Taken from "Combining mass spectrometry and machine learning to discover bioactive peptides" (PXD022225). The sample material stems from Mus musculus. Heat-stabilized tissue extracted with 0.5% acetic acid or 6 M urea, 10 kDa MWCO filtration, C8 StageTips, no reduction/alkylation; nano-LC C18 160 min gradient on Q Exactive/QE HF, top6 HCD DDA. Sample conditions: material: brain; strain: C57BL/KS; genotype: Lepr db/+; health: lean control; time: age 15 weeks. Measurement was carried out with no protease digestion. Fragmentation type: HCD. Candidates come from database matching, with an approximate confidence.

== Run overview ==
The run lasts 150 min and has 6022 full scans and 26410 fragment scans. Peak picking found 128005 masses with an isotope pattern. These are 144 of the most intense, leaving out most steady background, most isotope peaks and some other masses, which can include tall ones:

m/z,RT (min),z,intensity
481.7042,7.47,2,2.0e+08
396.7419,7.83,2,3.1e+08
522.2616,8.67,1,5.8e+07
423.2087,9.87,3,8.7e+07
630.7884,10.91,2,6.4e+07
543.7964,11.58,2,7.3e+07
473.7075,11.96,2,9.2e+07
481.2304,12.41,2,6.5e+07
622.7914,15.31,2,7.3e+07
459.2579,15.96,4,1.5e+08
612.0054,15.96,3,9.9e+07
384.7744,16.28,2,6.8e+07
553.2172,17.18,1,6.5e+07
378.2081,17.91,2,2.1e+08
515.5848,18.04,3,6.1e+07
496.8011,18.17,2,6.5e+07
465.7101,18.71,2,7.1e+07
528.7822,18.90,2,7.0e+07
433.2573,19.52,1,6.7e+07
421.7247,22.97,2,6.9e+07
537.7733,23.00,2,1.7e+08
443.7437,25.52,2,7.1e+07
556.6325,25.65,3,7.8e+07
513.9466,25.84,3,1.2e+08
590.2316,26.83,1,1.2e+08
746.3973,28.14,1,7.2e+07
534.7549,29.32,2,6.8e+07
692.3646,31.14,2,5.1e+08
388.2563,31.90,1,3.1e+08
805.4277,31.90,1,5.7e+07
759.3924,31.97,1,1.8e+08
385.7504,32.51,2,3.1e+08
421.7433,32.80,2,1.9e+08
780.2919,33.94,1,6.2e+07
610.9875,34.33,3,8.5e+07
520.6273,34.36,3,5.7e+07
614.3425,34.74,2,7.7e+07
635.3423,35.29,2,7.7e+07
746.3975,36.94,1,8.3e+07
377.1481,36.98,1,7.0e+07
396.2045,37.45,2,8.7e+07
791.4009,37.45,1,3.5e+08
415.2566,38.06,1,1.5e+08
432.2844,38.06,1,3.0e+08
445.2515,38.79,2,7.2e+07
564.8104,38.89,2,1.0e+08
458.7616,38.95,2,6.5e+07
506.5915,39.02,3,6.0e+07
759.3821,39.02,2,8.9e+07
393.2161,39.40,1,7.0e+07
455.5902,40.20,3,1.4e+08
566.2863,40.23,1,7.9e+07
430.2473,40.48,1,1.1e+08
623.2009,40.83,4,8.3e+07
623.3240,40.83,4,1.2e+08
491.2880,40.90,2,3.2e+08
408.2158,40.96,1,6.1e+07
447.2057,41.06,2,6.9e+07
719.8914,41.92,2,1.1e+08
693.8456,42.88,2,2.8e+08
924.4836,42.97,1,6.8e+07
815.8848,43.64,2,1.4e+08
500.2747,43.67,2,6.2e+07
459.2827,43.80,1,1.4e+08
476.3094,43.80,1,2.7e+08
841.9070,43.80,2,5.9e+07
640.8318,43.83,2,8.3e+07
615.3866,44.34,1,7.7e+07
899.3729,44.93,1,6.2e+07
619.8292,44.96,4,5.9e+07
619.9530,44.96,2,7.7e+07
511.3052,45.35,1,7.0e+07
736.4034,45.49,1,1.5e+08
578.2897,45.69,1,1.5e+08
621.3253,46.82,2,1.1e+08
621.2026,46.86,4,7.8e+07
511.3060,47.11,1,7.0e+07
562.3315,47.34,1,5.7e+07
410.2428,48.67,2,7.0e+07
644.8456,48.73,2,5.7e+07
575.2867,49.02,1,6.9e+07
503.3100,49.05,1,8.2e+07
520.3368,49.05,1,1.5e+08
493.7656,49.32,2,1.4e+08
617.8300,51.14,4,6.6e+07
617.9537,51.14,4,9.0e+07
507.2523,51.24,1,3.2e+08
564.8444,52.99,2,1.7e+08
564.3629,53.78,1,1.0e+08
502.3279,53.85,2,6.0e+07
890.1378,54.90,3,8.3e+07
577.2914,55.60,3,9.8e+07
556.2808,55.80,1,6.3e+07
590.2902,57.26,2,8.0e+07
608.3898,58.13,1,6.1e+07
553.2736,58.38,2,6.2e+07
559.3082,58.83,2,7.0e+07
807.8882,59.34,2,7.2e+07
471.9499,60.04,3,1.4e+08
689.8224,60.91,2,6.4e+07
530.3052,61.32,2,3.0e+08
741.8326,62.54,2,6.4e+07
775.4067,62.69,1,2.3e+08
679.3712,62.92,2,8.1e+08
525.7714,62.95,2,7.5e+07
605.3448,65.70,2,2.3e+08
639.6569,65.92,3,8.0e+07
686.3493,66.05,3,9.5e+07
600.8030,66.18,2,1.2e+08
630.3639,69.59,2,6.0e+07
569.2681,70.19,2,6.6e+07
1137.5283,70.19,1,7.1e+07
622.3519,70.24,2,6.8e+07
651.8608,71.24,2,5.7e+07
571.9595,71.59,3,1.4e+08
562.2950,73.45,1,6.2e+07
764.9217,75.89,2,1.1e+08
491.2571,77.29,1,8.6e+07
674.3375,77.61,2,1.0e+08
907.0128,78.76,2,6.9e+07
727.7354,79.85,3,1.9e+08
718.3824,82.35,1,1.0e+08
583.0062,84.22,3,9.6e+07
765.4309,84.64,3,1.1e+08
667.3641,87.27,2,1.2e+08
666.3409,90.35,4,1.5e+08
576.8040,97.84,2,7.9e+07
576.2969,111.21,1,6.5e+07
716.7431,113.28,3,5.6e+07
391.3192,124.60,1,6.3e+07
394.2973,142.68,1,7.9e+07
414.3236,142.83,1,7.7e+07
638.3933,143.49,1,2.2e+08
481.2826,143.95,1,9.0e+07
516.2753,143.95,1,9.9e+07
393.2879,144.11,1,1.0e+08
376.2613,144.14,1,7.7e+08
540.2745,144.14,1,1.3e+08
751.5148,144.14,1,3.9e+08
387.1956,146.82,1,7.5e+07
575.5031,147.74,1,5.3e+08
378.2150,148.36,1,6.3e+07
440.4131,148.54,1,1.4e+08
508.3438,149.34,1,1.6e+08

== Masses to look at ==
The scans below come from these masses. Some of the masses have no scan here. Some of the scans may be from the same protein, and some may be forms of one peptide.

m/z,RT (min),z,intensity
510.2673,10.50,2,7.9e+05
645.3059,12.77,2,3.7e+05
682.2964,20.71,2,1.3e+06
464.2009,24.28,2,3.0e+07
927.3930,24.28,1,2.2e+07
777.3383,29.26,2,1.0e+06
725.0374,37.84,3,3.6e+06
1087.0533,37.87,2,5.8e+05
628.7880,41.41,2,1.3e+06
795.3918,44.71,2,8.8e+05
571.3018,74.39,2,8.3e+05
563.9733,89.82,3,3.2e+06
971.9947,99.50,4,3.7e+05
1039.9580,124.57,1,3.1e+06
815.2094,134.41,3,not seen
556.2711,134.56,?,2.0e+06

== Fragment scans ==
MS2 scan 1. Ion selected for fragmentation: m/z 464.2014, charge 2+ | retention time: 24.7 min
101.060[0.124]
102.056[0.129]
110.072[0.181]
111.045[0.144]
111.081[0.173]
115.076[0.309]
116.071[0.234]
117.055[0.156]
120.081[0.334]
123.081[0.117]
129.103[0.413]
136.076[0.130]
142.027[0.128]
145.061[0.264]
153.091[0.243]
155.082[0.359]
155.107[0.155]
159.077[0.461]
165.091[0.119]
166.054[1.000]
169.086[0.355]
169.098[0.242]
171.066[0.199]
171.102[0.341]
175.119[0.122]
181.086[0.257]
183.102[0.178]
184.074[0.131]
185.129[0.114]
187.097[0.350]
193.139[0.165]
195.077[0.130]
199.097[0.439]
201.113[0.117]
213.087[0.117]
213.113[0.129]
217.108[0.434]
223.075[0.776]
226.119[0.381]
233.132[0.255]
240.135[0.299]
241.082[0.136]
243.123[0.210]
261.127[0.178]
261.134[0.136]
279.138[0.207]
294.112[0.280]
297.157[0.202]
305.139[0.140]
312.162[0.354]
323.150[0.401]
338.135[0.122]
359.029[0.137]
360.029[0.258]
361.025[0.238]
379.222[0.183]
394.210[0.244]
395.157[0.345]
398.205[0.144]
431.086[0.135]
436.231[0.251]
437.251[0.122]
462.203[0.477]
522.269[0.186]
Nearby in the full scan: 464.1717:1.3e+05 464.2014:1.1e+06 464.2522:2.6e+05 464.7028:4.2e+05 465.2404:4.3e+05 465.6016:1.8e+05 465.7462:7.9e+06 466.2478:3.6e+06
Assignments: [(166.054, "y1 +M[+15.9949]"), (223.075, "y2 +G"), (294.112, "y3 +A"), (462.203, "y5 +PA"), (241.082, "b2 +[-17.0265]-QE"), (338.135, "b3 +P"), (395.157, "b4 +G"), (159.077, "y2-CH4SO"), (398.205, "y5-CH4SO"), (213.087, "a2"), (226.119, "internal-PGA"), (240.135, "internal-APA"), (297.157, "internal-GAPA"), (394.210, "internal-PGAPA"), (102.056, "E immonium")]
Ranking:
#1 [-17.0265]-QEPGAPAAGM[+15.9949], very high, 99%

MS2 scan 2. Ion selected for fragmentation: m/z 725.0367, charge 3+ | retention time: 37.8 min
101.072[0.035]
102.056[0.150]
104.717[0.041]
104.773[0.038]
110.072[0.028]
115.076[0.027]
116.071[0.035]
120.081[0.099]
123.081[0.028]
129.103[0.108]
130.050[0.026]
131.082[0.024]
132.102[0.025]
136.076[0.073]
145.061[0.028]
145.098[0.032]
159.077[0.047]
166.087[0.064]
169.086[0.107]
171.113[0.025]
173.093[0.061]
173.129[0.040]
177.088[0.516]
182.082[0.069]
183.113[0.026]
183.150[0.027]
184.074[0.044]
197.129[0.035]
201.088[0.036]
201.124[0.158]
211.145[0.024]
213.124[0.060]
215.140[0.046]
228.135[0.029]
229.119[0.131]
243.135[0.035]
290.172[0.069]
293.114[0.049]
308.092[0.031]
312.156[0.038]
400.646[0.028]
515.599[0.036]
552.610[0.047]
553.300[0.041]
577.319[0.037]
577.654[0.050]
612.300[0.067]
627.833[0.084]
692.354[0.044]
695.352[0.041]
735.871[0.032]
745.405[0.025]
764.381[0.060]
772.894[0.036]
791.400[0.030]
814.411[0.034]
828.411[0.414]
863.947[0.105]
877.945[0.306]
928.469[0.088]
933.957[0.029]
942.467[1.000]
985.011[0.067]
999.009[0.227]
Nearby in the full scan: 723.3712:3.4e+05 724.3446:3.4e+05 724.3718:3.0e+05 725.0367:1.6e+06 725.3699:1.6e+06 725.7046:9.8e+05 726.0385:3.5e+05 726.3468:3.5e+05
Assignments: [(177.088, "y2 +SA"), (290.172, "y3 +I"), (173.093, "b2 +TA"), (627.833, "b11^2"), (692.354, "b12^2 +E"), (735.871, "b13^2 +S"), (764.381, "b14^2 +G"), (828.411, "b15^2 +Q"), (877.945, "b16^2 +V"), (942.467, "b17^2 +E"), (999.009, "b18^2 +I"), (159.077, "y2-H2O"), (933.957, "b17-NH3^2"), (145.098, "a2"), (145.061, "internal-SG"), (173.129, "internal-IS-CO"), (183.113, "internal-IS-H2O"), (201.124, "internal-IS"), (215.140, "internal-EI-CO"), (228.135, "internal-VQ"), (229.119, "internal-VE"), (243.135, "internal-EI"), (101.072, "Q immonium"), (102.056, "E immonium")]
Ranking:
#1 TAGVQRIREQDESGQVEISA, high, 90%

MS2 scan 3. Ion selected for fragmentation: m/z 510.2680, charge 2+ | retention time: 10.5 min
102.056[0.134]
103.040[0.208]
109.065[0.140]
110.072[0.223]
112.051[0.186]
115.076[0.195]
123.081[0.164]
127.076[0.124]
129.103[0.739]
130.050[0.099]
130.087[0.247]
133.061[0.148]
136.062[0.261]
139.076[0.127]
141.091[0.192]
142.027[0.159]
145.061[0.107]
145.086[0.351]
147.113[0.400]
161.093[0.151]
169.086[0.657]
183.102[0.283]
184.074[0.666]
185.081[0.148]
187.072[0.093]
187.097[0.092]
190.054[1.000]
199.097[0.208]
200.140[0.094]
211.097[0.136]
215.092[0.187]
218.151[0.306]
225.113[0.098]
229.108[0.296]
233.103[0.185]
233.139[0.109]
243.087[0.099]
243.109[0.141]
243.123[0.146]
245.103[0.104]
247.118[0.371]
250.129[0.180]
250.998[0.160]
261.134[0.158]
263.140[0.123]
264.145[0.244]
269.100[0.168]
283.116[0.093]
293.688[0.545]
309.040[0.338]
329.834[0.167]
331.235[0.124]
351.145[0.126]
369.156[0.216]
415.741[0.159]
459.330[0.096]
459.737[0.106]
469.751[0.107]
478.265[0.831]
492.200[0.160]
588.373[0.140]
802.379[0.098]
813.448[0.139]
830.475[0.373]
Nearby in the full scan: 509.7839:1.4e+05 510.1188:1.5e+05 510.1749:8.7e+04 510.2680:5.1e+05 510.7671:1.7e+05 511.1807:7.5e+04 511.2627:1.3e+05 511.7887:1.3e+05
Assignments: [(147.113, "y1 +K"), (218.151, "y2 +A"), (331.235, "y3 +L"), (459.330, "y4 +K"), (588.373, "y5 +E"), (830.475, "y7 +NQ"), (415.741, "y7^2"), (190.054, "b1 +[+42.0106]-M[+15.9949]"), (802.379, "b6"), (129.103, "y1-H2O"), (130.087, "y1-NH3"), (200.140, "y2-H2O"), (813.448, "y7-NH3"), (478.265, "precursor-CH4SO^2"), (102.056, "E immonium")]
Ranking:
#1 [+42.0106]-M[+15.9949]NQEKLAK, very high, 99%

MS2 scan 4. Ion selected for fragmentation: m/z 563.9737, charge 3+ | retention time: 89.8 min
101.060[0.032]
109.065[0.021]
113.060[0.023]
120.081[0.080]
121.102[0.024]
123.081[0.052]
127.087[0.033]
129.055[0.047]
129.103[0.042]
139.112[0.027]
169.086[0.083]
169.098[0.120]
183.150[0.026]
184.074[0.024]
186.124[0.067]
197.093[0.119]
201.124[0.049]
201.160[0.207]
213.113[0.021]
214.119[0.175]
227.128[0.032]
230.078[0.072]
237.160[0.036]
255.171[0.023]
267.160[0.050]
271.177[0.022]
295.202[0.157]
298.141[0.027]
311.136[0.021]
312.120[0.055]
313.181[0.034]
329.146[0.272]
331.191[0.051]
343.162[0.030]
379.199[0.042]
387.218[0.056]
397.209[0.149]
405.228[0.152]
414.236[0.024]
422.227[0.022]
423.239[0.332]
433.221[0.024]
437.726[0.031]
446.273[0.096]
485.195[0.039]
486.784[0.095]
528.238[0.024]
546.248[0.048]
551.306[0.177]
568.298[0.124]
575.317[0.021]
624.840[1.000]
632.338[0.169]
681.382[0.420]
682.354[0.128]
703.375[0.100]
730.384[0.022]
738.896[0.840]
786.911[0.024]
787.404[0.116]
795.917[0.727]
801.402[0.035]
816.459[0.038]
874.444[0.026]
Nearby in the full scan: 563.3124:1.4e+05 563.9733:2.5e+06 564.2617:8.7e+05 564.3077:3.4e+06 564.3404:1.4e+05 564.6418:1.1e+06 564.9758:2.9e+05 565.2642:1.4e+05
Assignments: [(446.273, "y4"), (575.317, "y5 +E"), (632.338, "y6 +G"), (703.375, "y7 +A"), (816.459, "y8 +I"), (486.784, "y9^2 +R"), (551.306, "y10^2 +E"), (624.840, "y11^2 +F"), (681.382, "y12^2 +I"), (738.896, "y13^2 +D"), (795.917, "y14^2 +N"), (214.119, "b2 +VN"), (329.146, "b3 +D"), (874.444, "b7"), (437.726, "b7^2"), (271.177, "y2-NH3"), (730.384, "y13-NH3^2"), (786.911, "y14-H2O^2"), (787.404, "y14-NH3^2"), (197.093, "b2-NH3"), (311.136, "b3-H2O"), (312.120, "b3-NH3"), (186.124, "a2"), (230.078, "internal-ND"), (343.162, "internal-NDI"), (433.221, "internal-FER"), (120.081, "F immonium")]
Ranking:
#1 VNDIFERIAGEASRL, very high, 99%

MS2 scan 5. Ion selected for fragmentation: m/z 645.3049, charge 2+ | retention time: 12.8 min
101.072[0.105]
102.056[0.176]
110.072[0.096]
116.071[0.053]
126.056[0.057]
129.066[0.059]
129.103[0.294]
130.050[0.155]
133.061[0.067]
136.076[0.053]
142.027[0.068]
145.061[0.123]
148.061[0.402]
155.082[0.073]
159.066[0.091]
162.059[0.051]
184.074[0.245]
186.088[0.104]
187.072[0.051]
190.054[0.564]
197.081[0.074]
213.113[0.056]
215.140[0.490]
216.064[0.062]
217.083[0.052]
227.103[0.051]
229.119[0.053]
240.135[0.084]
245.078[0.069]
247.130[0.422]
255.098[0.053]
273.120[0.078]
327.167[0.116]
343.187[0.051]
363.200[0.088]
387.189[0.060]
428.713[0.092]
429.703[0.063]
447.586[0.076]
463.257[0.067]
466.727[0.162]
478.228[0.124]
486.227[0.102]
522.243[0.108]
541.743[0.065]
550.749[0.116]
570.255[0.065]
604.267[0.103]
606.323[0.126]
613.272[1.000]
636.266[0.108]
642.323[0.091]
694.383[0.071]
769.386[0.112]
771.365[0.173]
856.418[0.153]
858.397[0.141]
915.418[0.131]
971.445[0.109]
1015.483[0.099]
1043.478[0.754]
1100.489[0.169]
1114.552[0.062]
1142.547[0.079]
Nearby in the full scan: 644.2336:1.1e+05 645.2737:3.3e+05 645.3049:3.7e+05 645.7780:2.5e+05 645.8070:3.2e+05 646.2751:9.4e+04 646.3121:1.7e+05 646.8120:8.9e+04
Assignments: [(148.061, "y1 +E"), (247.130, "y2 +V"), (642.323, "b5"), (771.365, "b6 +E"), (858.397, "b7 +S"), (429.703, "b7^2"), (915.418, "b8 +G"), (1043.478, "b9 +Q"), (522.243, "b9^2"), (1142.547, "b10 +V"), (130.050, "y1-H2O"), (229.119, "y2-H2O"), (1015.483, "a9"), (1114.552, "a10"), (273.120, "internal-SGQ"), (101.072, "Q immonium"), (102.056, "E immonium")]
Ranking:
#1 IREQDESGQVE, high, 95%

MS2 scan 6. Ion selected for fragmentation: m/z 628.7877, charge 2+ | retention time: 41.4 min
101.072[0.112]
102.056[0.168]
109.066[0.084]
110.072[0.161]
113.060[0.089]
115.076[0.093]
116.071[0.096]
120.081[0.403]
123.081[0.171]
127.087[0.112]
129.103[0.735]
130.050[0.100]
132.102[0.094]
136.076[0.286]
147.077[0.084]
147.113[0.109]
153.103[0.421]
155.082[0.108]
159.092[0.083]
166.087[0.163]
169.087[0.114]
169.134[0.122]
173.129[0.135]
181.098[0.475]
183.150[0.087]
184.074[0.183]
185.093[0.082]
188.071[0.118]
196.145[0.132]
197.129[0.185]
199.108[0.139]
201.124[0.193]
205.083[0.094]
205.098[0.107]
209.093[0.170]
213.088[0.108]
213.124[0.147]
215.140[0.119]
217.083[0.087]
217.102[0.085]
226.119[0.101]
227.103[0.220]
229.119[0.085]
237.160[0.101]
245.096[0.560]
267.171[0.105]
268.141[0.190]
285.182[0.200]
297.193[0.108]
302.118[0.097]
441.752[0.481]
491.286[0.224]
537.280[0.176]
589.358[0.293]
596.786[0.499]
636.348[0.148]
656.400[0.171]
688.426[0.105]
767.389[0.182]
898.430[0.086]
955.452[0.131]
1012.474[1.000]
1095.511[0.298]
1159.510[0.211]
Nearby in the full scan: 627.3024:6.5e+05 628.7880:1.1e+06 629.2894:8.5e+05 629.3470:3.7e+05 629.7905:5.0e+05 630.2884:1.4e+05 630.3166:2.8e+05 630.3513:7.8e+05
Assignments: no ion series assigned
Ranking: no confident match

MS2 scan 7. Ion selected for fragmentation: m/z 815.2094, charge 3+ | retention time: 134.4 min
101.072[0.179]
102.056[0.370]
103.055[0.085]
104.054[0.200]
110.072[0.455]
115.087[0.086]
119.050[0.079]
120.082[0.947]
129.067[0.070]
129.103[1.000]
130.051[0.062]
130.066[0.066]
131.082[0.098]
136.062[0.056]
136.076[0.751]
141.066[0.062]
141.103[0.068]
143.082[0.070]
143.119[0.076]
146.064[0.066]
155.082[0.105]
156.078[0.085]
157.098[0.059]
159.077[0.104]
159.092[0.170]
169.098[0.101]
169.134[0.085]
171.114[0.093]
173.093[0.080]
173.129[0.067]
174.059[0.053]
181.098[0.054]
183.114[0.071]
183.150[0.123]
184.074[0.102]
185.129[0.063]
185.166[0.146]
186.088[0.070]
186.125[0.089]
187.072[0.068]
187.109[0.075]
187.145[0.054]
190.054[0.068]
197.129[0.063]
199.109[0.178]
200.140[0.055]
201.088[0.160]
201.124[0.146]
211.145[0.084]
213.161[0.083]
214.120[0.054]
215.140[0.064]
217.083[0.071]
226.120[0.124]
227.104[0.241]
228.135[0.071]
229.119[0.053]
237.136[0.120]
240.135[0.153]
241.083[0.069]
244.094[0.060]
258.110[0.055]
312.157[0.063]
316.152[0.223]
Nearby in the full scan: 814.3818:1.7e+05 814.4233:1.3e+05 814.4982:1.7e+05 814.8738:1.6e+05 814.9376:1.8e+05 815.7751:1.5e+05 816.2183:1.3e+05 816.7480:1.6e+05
Assignments: no ion series assigned
Ranking: none found

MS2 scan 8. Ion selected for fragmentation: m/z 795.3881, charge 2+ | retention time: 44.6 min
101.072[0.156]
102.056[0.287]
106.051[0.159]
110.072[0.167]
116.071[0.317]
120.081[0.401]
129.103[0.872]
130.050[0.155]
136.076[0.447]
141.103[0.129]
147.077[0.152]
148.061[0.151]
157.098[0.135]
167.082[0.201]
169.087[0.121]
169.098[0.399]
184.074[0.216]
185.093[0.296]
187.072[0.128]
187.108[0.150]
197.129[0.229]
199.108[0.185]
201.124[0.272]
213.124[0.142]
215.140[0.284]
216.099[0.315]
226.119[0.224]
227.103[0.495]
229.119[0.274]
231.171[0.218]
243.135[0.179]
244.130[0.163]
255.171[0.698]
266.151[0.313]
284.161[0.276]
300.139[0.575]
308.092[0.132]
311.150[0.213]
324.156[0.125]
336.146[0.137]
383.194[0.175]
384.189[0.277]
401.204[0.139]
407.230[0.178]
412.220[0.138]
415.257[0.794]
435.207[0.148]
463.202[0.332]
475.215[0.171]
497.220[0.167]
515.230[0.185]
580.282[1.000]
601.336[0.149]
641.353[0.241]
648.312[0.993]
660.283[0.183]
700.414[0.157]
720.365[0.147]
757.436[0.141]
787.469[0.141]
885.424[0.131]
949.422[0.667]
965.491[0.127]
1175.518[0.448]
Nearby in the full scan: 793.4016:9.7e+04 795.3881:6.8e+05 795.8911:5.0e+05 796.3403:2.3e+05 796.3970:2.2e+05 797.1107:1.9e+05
Assignments: [(231.171, "y2 +VL"), (415.257, "y4 +PS"), (641.353, "y6 +PE"), (648.312, "b6"), (949.422, "b9 +PGM[+15.9949]"), (475.215, "b9^2"), (1175.518, "b11 +PE"), (885.424, "b9-CH4SO"), (515.230, "b10-NH3^2"), (266.151, "internal-PSV-H2O"), (284.161, "internal-PSV"), (324.156, "internal-PEP"), (102.056, "E immonium"), (120.081, "F immonium")]
Ranking:
#1 FTRGADPGM[+15.9949]PEPSVL, high, 90%

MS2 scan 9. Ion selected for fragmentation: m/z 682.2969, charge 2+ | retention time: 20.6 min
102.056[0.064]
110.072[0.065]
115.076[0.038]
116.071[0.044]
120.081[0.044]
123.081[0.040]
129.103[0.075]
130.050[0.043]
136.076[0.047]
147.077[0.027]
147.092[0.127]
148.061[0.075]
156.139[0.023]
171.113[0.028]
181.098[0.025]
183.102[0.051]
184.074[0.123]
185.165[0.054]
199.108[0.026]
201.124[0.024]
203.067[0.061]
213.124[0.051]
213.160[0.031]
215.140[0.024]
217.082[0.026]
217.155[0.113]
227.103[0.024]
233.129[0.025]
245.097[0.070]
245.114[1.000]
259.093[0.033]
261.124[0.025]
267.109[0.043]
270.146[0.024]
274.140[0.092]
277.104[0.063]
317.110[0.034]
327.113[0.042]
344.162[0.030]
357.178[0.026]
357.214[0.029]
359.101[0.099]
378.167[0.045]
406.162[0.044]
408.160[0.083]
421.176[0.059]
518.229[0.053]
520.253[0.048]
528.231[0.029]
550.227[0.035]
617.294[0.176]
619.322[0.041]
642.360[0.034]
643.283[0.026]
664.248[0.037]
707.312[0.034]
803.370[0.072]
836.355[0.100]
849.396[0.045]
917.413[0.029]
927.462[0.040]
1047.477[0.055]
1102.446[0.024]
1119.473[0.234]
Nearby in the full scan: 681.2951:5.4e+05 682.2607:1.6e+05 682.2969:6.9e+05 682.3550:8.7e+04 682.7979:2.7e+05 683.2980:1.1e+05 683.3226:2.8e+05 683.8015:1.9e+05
Assignments: [(148.061, "y1 +E"), (245.114, "y2 +P"), (528.231, "y5 +PGE"), (1047.477, "y10"), (203.067, "b2 +SD"), (317.110, "b3 +N"), (707.312, "b7"), (836.355, "b8 +E"), (1119.473, "b11 +PGE"), (130.050, "y1-H2O"), (227.103, "y2-H2O"), (1102.446, "b11-NH3"), (267.109, "internal-HE"), (520.253, "internal-PGVHE"), (102.056, "E immonium"), (110.072, "H immonium")]
Ranking:
#1 SDNPGVHEPGEPE, very high, 99%

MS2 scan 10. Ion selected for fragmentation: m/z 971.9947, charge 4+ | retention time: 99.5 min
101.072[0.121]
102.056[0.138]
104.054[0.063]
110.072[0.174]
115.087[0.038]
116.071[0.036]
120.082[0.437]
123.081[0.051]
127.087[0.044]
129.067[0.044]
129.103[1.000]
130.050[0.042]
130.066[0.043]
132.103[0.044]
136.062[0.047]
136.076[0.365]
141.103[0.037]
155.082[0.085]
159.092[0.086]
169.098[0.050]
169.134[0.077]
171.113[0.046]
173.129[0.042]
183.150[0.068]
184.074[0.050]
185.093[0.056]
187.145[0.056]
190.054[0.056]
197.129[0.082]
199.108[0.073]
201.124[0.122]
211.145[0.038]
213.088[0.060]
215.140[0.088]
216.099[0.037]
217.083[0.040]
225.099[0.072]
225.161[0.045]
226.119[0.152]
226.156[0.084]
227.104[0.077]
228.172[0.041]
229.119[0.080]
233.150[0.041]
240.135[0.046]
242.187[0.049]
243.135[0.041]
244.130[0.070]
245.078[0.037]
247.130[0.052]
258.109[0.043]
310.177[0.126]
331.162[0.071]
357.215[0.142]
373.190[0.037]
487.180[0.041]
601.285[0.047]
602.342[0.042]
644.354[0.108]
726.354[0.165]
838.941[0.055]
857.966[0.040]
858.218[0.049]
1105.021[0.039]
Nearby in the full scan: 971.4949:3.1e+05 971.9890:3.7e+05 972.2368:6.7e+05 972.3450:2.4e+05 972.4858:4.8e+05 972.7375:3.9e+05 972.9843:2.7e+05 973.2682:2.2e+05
Assignments: no ion series assigned
Ranking: not identified

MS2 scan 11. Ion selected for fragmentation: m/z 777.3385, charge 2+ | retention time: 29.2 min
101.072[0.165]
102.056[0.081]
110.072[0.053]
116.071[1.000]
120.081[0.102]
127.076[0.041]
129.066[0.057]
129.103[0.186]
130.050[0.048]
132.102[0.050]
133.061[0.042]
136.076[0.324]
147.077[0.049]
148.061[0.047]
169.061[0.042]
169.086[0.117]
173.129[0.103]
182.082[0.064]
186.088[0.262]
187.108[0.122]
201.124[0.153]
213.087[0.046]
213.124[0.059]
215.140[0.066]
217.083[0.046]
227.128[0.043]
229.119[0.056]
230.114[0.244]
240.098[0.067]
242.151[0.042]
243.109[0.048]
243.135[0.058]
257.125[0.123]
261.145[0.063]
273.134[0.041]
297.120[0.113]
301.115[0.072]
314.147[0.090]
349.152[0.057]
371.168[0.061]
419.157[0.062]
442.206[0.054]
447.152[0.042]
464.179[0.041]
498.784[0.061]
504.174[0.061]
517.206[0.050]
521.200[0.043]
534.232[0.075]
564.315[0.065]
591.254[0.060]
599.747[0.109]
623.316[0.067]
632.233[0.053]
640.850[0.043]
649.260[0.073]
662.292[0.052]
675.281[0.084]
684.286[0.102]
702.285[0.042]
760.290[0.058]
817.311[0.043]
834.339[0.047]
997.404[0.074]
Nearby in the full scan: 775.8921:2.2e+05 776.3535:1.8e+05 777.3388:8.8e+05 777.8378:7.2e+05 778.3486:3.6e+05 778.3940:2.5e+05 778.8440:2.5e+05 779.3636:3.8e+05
Assignments: [(116.071, "y1 +P"), (187.108, "y2 +A"), (186.088, "b2 +QG"), (301.115, "b3 +D"), (464.179, "b4 +Y"), (521.200, "b5 +G"), (649.260, "b6 +Q"), (834.339, "b8 +QG"), (997.404, "b9 +Y"), (169.061, "b2-NH3"), (447.152, "b4-NH3"), (504.174, "b5-NH3"), (632.233, "b6-NH3"), (760.290, "b7-NH3"), (817.311, "b8-NH3"), (101.072, "a1"), (129.066, "internal-GA"), (257.125, "internal-QQ"), (314.147, "internal-GQQ"), (349.152, "internal-YGQ"), (371.168, "internal-GQQG"), (136.076, "Y immonium")]
Ranking:
#1 QGDYGQQGYGQQGAP, very high, 99%

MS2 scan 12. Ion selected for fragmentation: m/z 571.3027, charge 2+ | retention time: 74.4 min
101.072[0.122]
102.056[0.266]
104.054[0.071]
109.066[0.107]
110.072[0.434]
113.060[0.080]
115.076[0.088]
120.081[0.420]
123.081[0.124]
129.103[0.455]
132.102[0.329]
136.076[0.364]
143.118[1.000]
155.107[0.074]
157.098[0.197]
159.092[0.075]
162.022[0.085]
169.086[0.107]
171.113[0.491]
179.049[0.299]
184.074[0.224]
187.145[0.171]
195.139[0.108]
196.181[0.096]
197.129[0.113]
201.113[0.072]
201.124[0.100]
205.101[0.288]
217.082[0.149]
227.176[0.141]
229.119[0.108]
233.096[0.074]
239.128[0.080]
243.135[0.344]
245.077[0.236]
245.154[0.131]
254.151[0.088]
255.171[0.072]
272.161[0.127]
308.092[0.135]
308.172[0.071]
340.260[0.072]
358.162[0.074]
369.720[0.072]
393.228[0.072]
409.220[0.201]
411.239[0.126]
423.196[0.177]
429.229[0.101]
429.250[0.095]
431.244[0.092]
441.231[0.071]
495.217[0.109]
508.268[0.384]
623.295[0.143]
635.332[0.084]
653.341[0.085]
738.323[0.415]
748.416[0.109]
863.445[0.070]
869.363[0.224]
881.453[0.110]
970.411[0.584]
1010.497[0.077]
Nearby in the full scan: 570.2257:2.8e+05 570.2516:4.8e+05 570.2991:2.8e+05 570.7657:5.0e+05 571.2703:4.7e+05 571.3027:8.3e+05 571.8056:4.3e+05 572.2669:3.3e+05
Assignments: [(132.102, "y1 +L"), (171.113, "b2 +LG"), (308.172, "b3 +H"), (409.220, "b4 +T"), (653.341, "b6 +PF"), (881.453, "b8 +LD"), (441.231, "b8^2"), (1010.497, "b9 +E"), (243.135, "y2-H2O"), (358.162, "y3-H2O"), (635.332, "b6-H2O"), (748.416, "b7-H2O"), (863.445, "b8-H2O"), (143.118, "a2"), (102.056, "E immonium"), (110.072, "H immonium"), (120.081, "F immonium")]
Ranking:
#1 LGHTPFLDEL, high, 95%

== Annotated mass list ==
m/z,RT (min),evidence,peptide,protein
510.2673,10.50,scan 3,[+42.0106]-M[+15.9949]NQEKLAK,Btf3 (or a close relative)
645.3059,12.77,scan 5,IREQDESGQVE,Hepacam
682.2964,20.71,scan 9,SDNPGVHEPGEPE,Cpe (or a close relative)
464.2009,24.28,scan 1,[-17.0265]-QEPGAPAAGM[+15.9949],Cpe
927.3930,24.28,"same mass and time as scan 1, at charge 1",[-17.0265]-QEPGAPAAGM[+15.9949],Cpe
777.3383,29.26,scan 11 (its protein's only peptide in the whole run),QGDYGQQGYGQQGAP,Syp (rests on one peptide)
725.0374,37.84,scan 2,TAGVQRIREQDESGQVEISA,Hepacam
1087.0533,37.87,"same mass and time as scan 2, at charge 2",TAGVQRIREQDESGQVEISA,Hepacam
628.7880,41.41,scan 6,unknown,-
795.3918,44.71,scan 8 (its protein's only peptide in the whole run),FTRGADPGM[+15.9949]PEPSVL,Tomm7 (rests on one peptide)
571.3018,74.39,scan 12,LGHTPFLDEL,Uqcrc2
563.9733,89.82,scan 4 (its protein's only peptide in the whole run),VNDIFERIAGEASRL,H2bc4 (or a close relative) (rests on one peptide)
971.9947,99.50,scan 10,unknown,-
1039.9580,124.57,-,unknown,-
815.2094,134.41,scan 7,unknown,-
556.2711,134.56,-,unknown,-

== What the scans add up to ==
- Scans 1 and 9: 2 peptides of Carboxypeptidase E (Cpe, Q00493). These scans cover residues 28-37 and 94-106 of its 476 residues. 1 of the peptides could also come from a close relative.
- Scans 2 and 5: 2 peptides of Hepatic and glial cell adhesion molecule (Hepacam, Q640R3). These scans cover residues 399-418 of its 418 residues.